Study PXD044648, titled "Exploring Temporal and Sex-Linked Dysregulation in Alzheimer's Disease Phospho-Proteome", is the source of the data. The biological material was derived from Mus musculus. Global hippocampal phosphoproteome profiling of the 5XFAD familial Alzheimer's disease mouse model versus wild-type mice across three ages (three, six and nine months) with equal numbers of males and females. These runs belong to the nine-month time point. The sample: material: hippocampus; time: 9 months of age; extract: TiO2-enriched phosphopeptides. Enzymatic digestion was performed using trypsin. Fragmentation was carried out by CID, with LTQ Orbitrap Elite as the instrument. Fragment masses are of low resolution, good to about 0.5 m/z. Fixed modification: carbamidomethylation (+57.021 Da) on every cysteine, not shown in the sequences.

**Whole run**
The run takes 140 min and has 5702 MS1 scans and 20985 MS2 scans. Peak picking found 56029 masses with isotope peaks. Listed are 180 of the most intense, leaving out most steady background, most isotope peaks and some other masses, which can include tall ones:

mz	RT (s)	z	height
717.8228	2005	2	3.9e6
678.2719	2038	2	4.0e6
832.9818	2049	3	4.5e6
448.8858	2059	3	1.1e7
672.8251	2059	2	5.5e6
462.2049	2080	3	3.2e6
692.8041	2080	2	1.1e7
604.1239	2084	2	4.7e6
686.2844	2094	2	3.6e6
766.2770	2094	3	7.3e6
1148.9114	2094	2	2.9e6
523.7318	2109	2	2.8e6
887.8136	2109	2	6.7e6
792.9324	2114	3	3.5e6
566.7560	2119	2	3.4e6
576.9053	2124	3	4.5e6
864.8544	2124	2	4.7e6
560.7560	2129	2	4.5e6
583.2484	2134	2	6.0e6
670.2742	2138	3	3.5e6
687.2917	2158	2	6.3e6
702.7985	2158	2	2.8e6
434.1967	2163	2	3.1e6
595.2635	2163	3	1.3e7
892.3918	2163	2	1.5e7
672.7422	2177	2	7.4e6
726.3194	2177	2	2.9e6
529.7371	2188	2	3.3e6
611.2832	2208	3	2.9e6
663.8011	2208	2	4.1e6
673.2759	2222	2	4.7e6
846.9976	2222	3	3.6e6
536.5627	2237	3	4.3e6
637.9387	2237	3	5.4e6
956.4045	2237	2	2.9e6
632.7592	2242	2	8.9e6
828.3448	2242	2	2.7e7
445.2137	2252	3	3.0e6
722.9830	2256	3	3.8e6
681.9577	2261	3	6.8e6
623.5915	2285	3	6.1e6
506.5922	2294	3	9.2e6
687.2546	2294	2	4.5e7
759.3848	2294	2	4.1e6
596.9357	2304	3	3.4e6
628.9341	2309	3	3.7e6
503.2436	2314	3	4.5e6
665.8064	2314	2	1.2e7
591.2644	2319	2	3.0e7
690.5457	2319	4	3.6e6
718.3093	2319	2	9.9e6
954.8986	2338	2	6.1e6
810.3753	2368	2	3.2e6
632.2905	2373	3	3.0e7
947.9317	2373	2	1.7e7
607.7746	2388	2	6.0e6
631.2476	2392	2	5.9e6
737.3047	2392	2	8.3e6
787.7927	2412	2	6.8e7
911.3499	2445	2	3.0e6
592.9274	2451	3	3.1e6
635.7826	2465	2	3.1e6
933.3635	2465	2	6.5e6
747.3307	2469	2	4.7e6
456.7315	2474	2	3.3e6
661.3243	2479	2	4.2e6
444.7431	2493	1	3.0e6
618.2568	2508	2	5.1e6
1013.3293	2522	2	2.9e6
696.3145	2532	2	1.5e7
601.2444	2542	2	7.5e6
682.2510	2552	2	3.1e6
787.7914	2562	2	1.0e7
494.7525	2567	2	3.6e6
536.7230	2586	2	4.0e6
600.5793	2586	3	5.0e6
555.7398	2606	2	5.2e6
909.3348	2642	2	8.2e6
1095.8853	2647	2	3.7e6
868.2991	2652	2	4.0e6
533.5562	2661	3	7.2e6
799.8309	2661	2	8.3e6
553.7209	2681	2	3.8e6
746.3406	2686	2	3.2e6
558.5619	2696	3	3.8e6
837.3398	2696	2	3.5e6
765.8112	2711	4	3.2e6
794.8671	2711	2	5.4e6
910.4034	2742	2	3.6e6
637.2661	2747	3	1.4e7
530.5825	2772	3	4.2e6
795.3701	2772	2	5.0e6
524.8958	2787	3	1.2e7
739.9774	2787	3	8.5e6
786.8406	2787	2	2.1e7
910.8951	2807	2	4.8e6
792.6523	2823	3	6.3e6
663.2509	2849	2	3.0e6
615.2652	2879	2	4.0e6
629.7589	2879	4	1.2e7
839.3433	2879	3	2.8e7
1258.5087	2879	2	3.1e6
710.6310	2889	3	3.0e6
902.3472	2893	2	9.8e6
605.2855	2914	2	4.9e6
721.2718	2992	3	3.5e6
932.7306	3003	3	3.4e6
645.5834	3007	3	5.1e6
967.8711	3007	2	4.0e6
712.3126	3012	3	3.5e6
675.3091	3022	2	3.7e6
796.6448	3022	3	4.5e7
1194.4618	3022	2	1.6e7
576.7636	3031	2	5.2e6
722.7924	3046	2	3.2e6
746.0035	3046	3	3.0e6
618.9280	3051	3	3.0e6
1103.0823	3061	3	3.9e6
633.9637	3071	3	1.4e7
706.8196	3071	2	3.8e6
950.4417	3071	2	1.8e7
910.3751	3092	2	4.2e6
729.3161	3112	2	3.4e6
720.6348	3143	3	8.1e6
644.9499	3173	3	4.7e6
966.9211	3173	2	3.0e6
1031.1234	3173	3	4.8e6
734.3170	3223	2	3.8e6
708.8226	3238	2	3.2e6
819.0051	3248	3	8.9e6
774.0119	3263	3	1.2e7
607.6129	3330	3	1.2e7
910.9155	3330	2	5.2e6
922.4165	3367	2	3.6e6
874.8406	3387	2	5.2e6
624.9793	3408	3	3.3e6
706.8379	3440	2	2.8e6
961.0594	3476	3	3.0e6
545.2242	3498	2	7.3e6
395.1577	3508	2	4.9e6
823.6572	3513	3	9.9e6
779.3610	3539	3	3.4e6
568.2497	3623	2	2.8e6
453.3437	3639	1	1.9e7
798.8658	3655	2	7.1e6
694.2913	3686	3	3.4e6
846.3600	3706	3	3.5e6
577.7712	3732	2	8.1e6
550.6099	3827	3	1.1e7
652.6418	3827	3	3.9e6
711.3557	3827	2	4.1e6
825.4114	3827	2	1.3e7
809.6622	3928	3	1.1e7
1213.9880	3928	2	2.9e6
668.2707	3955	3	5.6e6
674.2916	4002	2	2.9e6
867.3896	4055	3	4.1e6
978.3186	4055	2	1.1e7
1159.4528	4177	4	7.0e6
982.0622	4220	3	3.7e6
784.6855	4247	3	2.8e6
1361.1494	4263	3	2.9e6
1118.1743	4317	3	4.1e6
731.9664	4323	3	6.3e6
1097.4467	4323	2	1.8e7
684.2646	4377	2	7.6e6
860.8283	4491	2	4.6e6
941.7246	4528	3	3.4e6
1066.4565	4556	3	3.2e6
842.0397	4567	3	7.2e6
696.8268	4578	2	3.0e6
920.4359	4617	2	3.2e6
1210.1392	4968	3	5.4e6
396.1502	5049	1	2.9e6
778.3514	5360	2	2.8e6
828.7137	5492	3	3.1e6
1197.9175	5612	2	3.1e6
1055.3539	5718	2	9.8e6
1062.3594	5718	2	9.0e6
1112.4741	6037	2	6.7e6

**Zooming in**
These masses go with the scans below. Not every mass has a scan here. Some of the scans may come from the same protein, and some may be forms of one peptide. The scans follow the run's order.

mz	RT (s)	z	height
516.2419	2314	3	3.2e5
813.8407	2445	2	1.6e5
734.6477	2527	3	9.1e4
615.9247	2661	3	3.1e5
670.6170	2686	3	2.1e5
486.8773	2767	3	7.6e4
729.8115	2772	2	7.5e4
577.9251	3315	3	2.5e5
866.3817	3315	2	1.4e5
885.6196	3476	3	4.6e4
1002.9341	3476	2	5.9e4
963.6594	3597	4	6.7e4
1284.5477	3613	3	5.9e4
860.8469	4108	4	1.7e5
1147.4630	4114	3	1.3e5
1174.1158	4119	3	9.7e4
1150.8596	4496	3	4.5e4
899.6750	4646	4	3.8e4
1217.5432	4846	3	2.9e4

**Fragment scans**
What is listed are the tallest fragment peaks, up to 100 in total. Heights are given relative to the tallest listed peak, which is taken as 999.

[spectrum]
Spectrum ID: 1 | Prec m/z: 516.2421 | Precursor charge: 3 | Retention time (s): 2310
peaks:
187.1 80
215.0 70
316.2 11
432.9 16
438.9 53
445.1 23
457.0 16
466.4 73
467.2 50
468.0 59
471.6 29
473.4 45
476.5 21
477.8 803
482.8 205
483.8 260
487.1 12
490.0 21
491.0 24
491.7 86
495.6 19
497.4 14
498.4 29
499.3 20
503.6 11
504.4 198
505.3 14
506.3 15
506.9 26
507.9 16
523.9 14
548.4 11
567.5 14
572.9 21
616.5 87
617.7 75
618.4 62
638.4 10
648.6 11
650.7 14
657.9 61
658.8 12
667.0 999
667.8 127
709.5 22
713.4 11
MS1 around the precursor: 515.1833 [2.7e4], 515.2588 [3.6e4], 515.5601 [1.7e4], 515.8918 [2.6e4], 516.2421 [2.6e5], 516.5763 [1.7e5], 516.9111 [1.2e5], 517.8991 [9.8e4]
Peptide candidates:
1. TLTSGS(ph)RESNISSK 75%
2. TLTS(ph)GSRESNISSK 10%
3. TLTSGSRES(ph)NISSK 5%
Explained peaks (best match): y10++ at 572.9 | y11++ at 616.5 | y12++ at 667.0 | y13+++ at 482.8 | b2 at 215.0 | a2 at 187.1 | precursor-H3PO4+++ at 483.8

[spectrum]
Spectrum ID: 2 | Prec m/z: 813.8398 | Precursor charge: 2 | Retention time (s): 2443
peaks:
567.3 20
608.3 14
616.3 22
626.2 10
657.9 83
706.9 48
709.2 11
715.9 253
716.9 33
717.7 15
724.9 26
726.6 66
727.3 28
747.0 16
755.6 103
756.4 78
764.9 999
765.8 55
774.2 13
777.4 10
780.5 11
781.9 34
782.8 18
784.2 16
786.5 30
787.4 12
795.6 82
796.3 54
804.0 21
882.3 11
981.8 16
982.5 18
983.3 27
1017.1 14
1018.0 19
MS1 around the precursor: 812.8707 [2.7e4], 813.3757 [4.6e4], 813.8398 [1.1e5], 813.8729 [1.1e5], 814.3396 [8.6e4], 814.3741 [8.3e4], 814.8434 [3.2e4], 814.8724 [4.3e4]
Peptide candidates:
1. TLT(ph)SGSRESNISS(ph)K 15%
2. TLT(ph)SGSRES(ph)NISSK 10%
3. TLT(ph)SGSRESNIS(ph)SK 10%
4. other 65%
Explained peaks (best match): y11++ at 616.3 | y12++ at 706.9 | y8-NH3 at 983.3 | precursor-H3PO4++ at 764.9

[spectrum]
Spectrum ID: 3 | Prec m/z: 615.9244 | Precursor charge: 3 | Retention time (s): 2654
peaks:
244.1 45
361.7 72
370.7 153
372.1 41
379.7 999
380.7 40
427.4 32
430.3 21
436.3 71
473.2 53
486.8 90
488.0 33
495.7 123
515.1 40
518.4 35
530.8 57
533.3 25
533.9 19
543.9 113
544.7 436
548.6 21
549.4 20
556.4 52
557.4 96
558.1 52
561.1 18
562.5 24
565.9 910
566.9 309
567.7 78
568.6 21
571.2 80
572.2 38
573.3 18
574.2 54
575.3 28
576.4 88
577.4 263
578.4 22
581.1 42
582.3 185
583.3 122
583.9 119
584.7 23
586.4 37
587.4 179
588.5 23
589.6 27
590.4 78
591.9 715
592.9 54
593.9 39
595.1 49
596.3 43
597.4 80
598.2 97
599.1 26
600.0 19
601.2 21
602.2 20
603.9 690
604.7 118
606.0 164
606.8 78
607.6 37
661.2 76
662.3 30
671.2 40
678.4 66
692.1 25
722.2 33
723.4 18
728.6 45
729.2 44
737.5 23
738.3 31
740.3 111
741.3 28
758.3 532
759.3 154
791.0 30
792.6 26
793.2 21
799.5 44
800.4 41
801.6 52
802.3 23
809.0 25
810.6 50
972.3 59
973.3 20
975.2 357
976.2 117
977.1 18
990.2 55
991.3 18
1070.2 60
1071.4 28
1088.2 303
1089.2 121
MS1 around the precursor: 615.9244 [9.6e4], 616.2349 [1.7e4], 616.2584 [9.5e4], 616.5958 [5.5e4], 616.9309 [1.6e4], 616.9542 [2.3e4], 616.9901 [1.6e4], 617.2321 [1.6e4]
Peptide candidates:
1. T(ph)QSSSCEDLPSTTQPK 35%
2. TQS(ph)SSCEDLPSTTQPK 25%
3. TQSS(ph)SCEDLPSTTQPK 20%
4. TQSSS(ph)CEDLPSTTQPK 15%
Explained peaks (best match): y2 at 244.1 | y3 at 372.1 | y5 at 574.2 | y6 at 661.2 | y7 at 758.3 | y7++ at 379.7 | b5 at 571.2 | b8 at 975.2 | b9 at 1088.2 | b9++ at 544.7 | y7-H2O at 740.3 | b9-H3PO4 at 990.2 | b9-H3PO4++ at 495.7 | b5 isotope at 572.2 | y6 isotope at 662.3 | y7 isotope at 759.3 | b8 isotope at 976.2 | b9-H3PO4 isotope at 991.3 | b9 isotope at 1089.2

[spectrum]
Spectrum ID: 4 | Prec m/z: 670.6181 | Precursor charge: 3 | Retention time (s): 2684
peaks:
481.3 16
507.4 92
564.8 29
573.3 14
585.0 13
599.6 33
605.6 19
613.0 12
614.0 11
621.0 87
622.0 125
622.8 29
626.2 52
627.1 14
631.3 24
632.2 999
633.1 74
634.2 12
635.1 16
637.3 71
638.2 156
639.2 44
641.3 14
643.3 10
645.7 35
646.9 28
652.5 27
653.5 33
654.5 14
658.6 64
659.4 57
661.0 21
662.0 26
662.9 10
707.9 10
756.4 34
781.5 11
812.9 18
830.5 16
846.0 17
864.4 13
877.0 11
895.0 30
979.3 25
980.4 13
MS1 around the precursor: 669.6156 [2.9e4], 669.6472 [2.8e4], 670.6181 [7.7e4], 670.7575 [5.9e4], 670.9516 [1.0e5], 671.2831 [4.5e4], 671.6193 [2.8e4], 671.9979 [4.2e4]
Peptide candidates:
1. EQKLS(ph)TDDLKT(ph)EEEGK 70%
2. EQKLST(ph)DDLKT(ph)EEEGK 15%
3. other 15%
Explained peaks (best match): y8++ at 507.4 | y9++ at 564.8 | y12++ at 756.4

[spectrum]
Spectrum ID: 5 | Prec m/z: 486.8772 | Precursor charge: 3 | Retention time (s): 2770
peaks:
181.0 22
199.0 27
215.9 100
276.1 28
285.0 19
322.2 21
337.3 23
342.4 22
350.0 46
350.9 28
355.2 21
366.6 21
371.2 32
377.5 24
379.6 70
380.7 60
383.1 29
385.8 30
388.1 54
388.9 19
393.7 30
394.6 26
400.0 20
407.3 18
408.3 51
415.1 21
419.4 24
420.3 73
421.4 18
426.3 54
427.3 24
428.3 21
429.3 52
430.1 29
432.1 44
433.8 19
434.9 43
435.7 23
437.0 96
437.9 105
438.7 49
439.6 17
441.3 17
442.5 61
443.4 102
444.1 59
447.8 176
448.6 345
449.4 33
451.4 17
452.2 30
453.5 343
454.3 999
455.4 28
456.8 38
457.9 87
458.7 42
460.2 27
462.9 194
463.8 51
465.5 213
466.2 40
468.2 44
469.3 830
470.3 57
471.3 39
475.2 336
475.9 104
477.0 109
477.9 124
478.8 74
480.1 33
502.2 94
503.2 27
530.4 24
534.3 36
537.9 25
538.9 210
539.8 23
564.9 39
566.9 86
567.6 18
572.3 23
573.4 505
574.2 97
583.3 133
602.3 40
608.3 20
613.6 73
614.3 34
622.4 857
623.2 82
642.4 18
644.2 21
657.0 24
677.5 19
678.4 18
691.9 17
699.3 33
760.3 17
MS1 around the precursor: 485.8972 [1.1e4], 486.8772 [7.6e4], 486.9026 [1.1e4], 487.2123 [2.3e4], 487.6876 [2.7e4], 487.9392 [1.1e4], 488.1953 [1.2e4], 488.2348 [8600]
Peptide candidates:
1. SQS(ph)FNNQAFHAK 95%
Explained peaks: y4 at 502.2 | y5 at 573.4 | y8++ at 465.5 | y9++ at 538.9 | y10++ at 622.4 | y11+++ at 457.9 | b2 at 215.9 | b3 at 383.1 | b5 at 644.2 | b7++ at 443.4 | b4-H3PO4 at 432.1 | b10-H3PO4++ at 572.3 | precursor-H3PO4+++ at 454.3 | y4 isotope at 503.2 | y5 isotope at 574.2

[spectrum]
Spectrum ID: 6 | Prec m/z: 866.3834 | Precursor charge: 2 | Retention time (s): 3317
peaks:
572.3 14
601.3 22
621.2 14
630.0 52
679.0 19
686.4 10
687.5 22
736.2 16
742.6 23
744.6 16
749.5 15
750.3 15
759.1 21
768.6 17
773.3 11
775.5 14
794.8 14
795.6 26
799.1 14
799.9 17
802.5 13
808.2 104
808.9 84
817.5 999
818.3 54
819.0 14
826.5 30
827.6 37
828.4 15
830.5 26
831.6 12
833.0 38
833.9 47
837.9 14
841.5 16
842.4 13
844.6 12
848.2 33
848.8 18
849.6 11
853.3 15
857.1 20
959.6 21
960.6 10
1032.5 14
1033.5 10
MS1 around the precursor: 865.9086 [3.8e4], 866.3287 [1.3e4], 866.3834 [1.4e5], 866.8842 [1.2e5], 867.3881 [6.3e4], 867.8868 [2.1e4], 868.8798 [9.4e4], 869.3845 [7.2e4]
Peptide candidates:
1. LFDDS(ph)DERGTVGNVK 98%
Explained peaks: y8 at 830.5 | y9 at 959.6 | precursor-H3PO4++ at 817.5 | y8 isotope at 831.6

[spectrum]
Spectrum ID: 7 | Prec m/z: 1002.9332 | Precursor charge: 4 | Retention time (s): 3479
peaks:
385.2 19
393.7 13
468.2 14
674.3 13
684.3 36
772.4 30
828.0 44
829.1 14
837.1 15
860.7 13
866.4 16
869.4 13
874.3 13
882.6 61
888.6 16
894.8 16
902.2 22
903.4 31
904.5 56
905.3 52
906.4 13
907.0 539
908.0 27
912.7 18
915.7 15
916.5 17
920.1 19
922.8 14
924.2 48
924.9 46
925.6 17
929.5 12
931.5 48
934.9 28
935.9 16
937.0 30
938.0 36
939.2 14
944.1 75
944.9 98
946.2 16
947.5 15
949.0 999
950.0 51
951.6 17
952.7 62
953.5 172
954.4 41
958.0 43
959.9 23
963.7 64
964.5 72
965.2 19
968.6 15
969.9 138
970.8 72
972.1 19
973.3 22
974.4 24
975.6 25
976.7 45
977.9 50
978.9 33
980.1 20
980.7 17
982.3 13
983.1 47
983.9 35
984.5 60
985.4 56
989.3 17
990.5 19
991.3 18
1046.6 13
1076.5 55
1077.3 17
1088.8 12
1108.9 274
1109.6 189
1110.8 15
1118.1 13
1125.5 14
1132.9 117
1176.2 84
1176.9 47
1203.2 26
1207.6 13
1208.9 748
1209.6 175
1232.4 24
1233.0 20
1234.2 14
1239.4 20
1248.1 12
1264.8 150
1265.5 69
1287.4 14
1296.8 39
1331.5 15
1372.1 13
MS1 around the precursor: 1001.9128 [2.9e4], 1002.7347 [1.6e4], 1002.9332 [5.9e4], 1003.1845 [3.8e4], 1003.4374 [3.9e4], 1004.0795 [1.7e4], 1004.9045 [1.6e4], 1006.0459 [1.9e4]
Peptide candidates:
1. TDPAPMAPPPRGEEEEEEEEDEPVPEAPS(ph)PTQERR picked at isotope +1 75%
2. TDPAPMAPPPRGEEEEEEEEDEPVPEAPSPT(ph)QERR picked at isotope +1 5%
3. other 20%
Explained peaks (best match): y7 at 953.5 | y13++ at 772.4 | y28+++ at 1108.9 | y29+++ at 1132.9 | y31+++ at 1208.9 | y33+++ at 1264.8 | b7 at 684.3 | b10 at 975.6 | y17-H3PO4++ at 974.4 | y30+++ or y31-H3PO4+++ at 1176.2 | y7 isotope at 954.4

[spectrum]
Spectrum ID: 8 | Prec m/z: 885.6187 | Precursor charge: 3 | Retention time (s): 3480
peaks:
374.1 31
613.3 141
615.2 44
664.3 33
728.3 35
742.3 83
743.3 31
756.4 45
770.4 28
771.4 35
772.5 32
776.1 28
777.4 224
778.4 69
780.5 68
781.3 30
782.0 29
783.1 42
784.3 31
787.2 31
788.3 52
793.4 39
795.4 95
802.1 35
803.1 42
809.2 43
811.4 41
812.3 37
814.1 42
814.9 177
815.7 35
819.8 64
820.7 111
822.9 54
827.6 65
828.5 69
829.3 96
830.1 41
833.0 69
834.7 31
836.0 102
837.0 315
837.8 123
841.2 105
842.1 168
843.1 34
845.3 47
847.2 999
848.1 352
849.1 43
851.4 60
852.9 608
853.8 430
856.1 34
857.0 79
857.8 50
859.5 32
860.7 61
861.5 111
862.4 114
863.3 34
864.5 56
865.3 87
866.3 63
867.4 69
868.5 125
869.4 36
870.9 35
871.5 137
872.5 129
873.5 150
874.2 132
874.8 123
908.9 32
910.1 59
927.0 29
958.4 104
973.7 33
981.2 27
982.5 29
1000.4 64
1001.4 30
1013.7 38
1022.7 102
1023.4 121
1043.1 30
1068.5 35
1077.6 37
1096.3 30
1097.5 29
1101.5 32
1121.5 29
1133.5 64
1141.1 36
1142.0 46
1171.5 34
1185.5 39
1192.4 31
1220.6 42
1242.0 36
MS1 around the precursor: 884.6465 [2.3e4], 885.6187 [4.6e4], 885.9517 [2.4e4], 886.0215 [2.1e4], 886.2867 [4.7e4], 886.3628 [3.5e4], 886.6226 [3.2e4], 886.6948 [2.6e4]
Peptide candidates:
1. QS(ph)PDEFCHSDFEDAS(ph)QGS(ph)DTR 40%
2. QS(ph)PDEFCHSDFEDAS(ph)QGSDT(ph)R 20%
3. QSPDEFCHS(ph)DFEDAS(ph)QGS(ph)DTR 20%
4. QSPDEFCHS(ph)DFEDAS(ph)QGSDT(ph)R 10%
Explained peaks (best match): y5 at 615.2 | y8 at 981.2 | y9 at 1096.3 | y10++ at 613.3 | b14++ at 873.5 | y14-H2O++ at 847.2 | b10-H3PO4 at 1185.5 | b17-H3PO4++ at 1000.4 | precursor-H3PO4+++ at 852.9

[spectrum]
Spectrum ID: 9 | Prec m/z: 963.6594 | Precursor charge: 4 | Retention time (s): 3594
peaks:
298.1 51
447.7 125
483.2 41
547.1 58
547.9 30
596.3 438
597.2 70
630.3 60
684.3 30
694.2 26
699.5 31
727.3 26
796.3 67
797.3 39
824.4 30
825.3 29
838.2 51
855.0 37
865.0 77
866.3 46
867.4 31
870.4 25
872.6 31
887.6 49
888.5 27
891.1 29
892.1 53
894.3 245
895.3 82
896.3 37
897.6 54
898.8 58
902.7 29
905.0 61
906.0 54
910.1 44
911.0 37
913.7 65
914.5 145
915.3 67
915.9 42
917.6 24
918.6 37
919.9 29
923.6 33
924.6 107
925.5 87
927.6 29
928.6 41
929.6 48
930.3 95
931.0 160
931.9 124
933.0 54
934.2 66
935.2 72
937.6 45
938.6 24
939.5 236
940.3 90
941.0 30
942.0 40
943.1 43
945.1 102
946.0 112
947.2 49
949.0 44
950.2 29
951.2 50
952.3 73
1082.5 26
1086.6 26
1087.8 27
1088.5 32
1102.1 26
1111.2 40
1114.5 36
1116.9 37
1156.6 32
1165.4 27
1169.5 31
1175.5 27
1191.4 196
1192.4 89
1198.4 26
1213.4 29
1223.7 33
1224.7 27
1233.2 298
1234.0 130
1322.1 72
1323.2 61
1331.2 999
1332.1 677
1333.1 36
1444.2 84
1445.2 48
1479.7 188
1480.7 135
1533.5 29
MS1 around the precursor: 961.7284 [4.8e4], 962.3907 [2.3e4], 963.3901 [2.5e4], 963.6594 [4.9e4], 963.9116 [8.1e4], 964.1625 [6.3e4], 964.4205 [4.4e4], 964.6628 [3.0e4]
Peptide candidates:
1. TDPAPMAPPPRGEEEEEEEEDEPVPEAPS(ph)PTQER 90%
Explained peaks: y5 at 630.3 | y7 at 894.3 | y7++ at 447.7 | y10 at 1191.4 | y10++ at 596.3 | b7 at 684.3 | b22++ at 1233.2 | b24++ at 1331.2 | b26++ at 1444.2 | b27++ at 1479.7 | y6-H3PO4 at 699.5 | y7-H3PO4 at 796.3 | precursor-H3PO4++++ at 939.5 | y7 isotope at 895.3 | y10 isotope at 1192.4

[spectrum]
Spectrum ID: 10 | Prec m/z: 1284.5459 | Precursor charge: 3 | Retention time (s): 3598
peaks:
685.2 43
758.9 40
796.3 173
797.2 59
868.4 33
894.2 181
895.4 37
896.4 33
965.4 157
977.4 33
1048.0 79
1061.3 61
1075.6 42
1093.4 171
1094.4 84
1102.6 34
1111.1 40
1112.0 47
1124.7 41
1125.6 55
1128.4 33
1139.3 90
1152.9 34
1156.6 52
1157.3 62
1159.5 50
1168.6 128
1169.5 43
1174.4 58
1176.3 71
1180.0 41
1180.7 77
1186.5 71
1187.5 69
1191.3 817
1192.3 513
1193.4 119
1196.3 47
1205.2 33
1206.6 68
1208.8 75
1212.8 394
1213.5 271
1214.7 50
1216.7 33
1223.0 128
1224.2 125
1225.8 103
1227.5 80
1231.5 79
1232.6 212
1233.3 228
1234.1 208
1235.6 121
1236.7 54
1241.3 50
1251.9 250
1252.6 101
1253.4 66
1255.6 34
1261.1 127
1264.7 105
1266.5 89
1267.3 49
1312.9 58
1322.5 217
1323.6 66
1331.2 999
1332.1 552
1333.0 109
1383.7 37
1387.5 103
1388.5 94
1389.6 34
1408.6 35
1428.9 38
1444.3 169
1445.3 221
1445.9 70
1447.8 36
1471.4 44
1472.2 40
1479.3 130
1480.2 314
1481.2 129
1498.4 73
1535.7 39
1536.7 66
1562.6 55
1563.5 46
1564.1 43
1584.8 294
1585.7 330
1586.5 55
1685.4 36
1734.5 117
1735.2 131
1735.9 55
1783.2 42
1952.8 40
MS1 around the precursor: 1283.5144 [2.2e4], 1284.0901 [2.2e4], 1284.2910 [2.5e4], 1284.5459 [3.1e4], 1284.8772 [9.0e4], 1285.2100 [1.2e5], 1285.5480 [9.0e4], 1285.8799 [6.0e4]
The same neutral mass as scan 9, at another charge and at about the same time. Recurring here: scan 9's b22++, b24++, b26++, y7 and y10.
Peptide candidates:
1. TDPAPMAPPPRGEEEEEEEEDEPVPEAPS(ph)PTQER 95%
2. TDPAPMAPPPRGEEEEEEEEDEPVPEAPSPT(ph)QER 5%
Explained peaks (best match): y7 at 894.2 | y8 at 965.4 | y10 at 1191.3 | y12 at 1387.5 | y19++ at 1139.3 | y27++ at 1584.8 | y30++ at 1734.5 | y32+++ at 1212.8 | b21++ at 1168.6 | b22++ at 1233.3 | b24++ at 1331.2 | b26++ at 1444.3 | y7-H3PO4 at 796.3 | y10-H3PO4 at 1093.4 | y27-H3PO4++ at 1535.7 | b29-H3PO4++ at 1562.6 | b24-NH3++ or b24-H2O++ at 1322.5 | b27++ or y25-NH3++ at 1479.3 | precursor-H3PO4+++ at 1251.9 | y7 isotope at 895.4 | y10 isotope at 1192.3 | y12 isotope at 1388.5

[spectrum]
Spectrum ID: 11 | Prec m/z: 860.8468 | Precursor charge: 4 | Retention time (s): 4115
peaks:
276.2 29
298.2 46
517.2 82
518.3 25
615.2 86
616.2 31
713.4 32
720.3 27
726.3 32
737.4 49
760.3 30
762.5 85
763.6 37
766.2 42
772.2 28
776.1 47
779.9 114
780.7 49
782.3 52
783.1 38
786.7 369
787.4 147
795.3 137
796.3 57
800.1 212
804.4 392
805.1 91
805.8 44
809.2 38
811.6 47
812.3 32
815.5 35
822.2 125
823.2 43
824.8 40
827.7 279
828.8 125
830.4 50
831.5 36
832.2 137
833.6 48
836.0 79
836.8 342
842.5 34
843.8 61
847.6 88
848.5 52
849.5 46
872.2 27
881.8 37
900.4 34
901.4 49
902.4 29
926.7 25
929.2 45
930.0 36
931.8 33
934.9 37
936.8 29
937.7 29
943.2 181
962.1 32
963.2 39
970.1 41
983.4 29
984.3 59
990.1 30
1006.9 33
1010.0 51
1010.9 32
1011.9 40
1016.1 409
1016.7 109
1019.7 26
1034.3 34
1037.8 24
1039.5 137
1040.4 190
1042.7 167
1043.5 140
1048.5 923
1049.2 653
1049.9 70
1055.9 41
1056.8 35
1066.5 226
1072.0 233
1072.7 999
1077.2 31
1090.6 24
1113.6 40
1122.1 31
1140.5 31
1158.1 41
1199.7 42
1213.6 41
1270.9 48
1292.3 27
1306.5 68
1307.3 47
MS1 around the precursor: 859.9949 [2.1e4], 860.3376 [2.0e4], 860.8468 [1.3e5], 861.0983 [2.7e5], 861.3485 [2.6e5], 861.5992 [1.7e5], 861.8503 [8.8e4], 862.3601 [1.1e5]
Peptide candidates:
1. LLAPEDVKQS(ph)PDEFCHSDFEDASQGS(ph)DTR 70%
2. LLAPEDVKQS(ph)PDEFCHSDFEDASQGSDT(ph)R 15%
3. other 15%
Explained peaks (best match): y2 at 276.2 | y5 at 615.2 | y7 at 830.4 | y8 at 901.4 | y11 at 1292.3 | y26+++ at 1048.5 | y27+++ at 1072.0 | b3 at 298.2 | b24+++ at 943.2 | y5-H3PO4 at 517.2 | y7-H2O at 812.3 | b21+++ or y15-H3PO4++ at 847.6 | precursor-H3PO4++++ at 836.8 | y5-H3PO4 isotope at 518.3 | y5 isotope at 616.2 | y8 isotope at 902.4

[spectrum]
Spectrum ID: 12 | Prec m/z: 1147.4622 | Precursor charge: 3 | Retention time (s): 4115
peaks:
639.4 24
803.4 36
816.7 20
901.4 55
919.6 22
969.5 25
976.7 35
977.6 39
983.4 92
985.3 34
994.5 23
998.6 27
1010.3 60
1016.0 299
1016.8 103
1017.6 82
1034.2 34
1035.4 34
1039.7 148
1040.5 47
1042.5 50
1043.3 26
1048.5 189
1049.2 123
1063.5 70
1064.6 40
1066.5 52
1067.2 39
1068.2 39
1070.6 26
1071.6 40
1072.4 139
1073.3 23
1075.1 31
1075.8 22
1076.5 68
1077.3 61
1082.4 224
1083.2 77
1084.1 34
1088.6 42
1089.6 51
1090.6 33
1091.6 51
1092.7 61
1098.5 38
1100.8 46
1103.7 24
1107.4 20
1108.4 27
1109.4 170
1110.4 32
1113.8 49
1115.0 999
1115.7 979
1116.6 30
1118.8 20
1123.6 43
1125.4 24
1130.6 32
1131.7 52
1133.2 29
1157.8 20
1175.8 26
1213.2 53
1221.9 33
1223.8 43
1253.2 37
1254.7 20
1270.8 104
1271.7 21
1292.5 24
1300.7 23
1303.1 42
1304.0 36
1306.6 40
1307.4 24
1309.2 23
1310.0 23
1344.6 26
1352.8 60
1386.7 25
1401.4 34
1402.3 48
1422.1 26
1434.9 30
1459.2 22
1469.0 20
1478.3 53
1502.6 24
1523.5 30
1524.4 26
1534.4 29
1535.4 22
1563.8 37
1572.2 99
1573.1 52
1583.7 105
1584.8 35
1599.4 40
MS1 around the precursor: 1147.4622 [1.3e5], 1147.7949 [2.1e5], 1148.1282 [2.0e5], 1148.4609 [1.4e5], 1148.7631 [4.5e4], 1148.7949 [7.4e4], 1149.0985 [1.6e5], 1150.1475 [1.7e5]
Peptide candidates:
1. LLAPEDVKQS(ph)PDEFCHSDFEDASQGS(ph)DTR 60%
2. LLAPEDVKQS(ph)PDEFCHSDFEDAS(ph)QGSDTR 20%
3. LLAPEDVKQS(ph)PDEFCHSDFEDASQGSDT(ph)R 15%
Explained peaks (best match): y8 at 901.4 | y11 at 1292.5 | y26++ at 1572.2 | y26+++ at 1048.5 | y27+++ at 1072.4 | b6 at 639.4 | b13 at 1502.6 | b21++ at 1270.8 | y8-H3PO4 at 803.4 | y27-H3PO4+++ at 1039.7 | b23-H3PO4++ at 1300.7 | precursor-H3PO4+++ at 1115.0

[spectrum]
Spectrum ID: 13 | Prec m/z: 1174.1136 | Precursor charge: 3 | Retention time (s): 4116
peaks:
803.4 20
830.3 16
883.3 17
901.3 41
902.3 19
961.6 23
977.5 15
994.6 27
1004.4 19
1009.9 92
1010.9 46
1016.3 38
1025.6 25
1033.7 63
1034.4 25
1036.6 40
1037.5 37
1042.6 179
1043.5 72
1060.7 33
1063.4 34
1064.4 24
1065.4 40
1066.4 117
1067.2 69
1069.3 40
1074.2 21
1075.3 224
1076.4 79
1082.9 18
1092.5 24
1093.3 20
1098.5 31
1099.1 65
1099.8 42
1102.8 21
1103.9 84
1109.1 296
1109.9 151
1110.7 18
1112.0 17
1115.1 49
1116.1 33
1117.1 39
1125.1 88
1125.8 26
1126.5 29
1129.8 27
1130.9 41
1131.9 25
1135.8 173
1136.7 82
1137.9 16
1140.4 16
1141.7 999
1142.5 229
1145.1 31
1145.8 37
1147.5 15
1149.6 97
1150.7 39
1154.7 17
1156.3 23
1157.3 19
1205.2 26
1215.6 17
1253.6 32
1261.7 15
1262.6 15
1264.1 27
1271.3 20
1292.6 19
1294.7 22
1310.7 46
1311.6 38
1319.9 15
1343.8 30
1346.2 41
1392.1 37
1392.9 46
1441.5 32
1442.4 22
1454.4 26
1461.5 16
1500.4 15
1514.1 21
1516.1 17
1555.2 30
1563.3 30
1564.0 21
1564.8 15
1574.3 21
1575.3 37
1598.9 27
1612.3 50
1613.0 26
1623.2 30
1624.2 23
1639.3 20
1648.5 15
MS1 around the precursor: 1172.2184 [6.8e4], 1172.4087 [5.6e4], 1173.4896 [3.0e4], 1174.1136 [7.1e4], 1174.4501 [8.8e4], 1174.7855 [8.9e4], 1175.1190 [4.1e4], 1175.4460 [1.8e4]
Peptide candidates:
1. LLAPEDVKQS(ph)PDEFCHS(ph)DFEDASQGS(ph)DTR 50%
2. LLAPEDVKQS(ph)PDEFCHS(ph)DFEDAS(ph)QGSDTR 30%
3. LLAPEDVKQS(ph)PDEFCHS(ph)DFEDASQGSDT(ph)R 15%
Explained peaks (best match): y8 at 901.3 | y9 at 1016.3 | y16++ at 1009.9 | y26+++ at 1075.3 | b9 at 994.6 | y8-H3PO4 at 803.4 | y26-H3PO4+++ or y25+++ at 1042.6 | precursor-H3PO4+++ at 1141.7 | y8 isotope at 902.3

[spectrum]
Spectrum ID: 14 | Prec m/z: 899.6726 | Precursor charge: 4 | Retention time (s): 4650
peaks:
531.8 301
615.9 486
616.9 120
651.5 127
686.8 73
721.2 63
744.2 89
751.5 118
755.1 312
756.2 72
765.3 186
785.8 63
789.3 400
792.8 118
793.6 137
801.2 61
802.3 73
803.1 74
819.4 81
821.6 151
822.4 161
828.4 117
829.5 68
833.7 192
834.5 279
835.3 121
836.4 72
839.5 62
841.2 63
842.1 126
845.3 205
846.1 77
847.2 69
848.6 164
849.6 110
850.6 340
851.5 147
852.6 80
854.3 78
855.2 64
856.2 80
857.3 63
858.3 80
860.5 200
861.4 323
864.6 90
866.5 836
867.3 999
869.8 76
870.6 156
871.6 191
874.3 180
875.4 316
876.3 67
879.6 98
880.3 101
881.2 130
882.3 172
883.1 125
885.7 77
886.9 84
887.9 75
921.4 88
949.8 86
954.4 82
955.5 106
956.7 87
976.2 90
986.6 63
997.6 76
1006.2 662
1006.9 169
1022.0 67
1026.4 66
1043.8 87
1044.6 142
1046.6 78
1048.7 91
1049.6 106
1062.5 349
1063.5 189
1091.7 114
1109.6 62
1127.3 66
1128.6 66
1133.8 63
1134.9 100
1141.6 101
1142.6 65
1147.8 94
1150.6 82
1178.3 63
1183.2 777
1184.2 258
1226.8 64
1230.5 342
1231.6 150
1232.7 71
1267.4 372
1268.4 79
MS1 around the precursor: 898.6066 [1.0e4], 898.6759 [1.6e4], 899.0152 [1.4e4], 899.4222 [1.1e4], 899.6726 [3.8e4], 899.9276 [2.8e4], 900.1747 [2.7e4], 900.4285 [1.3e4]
Peptide candidates:
1. SLHTAS(ph)PSHGIQVLPEYLPADAPAPDQTDSSGQK picked at isotope +1 50%
2. S(ph)LHTASPSHGIQVLPEYLPADAPAPDQTDSSGQK picked at isotope +1 10%
3. SLHTASPS(ph)HGIQVLPEYLPADAPAPDQTDSSGQK picked at isotope +1 10%
4. SLHT(ph)ASPSHGIQVLPEYLPADAPAPDQTDSSGQK picked at isotope +1 5%
5. other 25%
Explained peaks (best match): y8 at 850.6 | y10 at 1062.5 | y10++ at 531.8 | y12 at 1230.5 | y12++ at 615.9 | y13++ at 651.5 | b8 at 861.4 | b14++ at 755.1 | b17++ at 949.8 | b18++ at 1006.2 | b21++ at 1147.8 | b22++ at 1183.2 | b22+++ at 789.3 | b24++ at 1267.4 | precursor-H3PO4++++ at 875.4 | y8 isotope at 851.5 | y10 isotope at 1063.5

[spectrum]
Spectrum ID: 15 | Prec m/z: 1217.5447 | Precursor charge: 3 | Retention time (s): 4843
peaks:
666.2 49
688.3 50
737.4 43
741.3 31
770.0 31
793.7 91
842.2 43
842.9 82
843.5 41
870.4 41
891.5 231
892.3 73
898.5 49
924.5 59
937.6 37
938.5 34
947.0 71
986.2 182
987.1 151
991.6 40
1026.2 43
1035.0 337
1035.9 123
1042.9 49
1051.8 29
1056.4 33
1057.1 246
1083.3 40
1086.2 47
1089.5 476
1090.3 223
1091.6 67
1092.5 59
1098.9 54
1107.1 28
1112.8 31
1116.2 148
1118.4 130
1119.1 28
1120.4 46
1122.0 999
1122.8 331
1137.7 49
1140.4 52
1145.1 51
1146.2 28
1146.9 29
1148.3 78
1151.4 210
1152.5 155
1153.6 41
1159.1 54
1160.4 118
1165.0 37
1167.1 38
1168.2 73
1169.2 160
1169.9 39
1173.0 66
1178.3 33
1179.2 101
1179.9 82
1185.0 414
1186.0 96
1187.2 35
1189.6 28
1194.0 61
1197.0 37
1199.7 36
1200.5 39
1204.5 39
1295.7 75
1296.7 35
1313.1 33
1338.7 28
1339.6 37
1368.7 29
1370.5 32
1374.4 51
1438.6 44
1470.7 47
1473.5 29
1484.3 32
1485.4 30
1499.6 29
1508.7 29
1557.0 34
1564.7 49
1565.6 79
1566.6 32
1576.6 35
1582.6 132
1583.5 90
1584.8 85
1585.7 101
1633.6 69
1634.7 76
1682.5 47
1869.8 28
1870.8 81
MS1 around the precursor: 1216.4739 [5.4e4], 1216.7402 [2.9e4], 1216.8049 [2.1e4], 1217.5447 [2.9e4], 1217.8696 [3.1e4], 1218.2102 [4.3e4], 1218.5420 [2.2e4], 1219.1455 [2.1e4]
Peptide candidates:
1. EASPPGGSSEESQLLISAEPIVVS(ph)S(ph)DEEGPVEHK 99%
Explained peaks: y8 at 924.5 | y15++ at 891.5 | y17++ at 991.6 | y18++ at 1035.0 | y19++ at 1091.6 | y31++ at 1682.5 | y31+++ at 1122.0 | b16 at 1582.6 | b19 at 1869.8 | y18-H3PO4++ at 986.2 | y32-H3PO4+++ at 1118.4 | b14-NH3 at 1339.6 | y14++ or y15-H3PO4++ at 842.9 | y30-H3PO4+++ or y29+++ at 1057.1 | y30+++ or y31-H3PO4+++ at 1089.5 | precursor-H3PO4+++ at 1185.0 | b16 isotope at 1583.5

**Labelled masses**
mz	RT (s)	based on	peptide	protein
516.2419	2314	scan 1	TLTSGS(ph)RESNISSK (site uncertain)	Kctd16
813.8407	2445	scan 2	TLT(ph)SGSRESNISS(ph)K (only a guess)	Kctd16, if the peptide is right
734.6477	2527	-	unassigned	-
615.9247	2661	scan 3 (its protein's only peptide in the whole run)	T(ph)QSSSCEDLPSTTQPK (site uncertain)	Cask (rests on one peptide)
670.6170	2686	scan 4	EQKLS(ph)TDDLKT(ph)EEEGK (site uncertain)	Scn2b
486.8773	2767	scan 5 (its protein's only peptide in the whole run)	SQS(ph)FNNQAFHAK	Ppp4r4 (rests on one peptide)
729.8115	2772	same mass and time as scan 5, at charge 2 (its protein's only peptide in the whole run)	SQS(ph)FNNQAFHAK	Ppp4r4 (rests on one peptide)
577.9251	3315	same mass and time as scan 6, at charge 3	LFDDS(ph)DERGTVGNVK	Htatsf1
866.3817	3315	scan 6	LFDDS(ph)DERGTVGNVK	Htatsf1
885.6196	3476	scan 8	QS(ph)PDEFCHSDFEDAS(ph)QGS(ph)DTR (site uncertain)	Kctd16
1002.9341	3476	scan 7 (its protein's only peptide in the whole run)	TDPAPMAPPPRGEEEEEEEEDEPVPEAPS(ph)PTQERR picked at isotope +1 (uncertain)	Clip3, if the peptide is right (rests on one peptide)
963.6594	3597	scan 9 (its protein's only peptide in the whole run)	TDPAPMAPPPRGEEEEEEEEDEPVPEAPS(ph)PTQER	Clip3 (rests on one peptide)
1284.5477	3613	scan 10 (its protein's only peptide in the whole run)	TDPAPMAPPPRGEEEEEEEEDEPVPEAPS(ph)PTQER (site uncertain)	Clip3 (rests on one peptide)
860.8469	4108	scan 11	LLAPEDVKQS(ph)PDEFCHSDFEDASQGS(ph)DTR (site uncertain)	Kctd16
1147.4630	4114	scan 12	LLAPEDVKQS(ph)PDEFCHSDFEDASQGS(ph)DTR (site uncertain)	Kctd16
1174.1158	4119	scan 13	LLAPEDVKQS(ph)PDEFCHS(ph)DFEDASQGS(ph)DTR (site uncertain)	Kctd16
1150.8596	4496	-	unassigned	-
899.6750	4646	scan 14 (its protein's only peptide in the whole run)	SLHTAS(ph)PSHGIQVLPEYLPADAPAPDQTDSSGQK picked at isotope +1 (uncertain)	Magi1, if the peptide is right (rests on one peptide)
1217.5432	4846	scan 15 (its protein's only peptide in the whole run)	EASPPGGSSEESQLLISAEPIVVS(ph)S(ph)DEEGPVEHK	Senp7 (rests on one peptide)

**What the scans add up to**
- Scans 1, 8, 11, 12 and 13: 3 peptides of BTB/POZ domain-containing protein KCTD16 (Kctd16, Q5DTY9). These scans cover residues 121-149 and 367-380 of its 427 residues. Scan 2 may belong here too.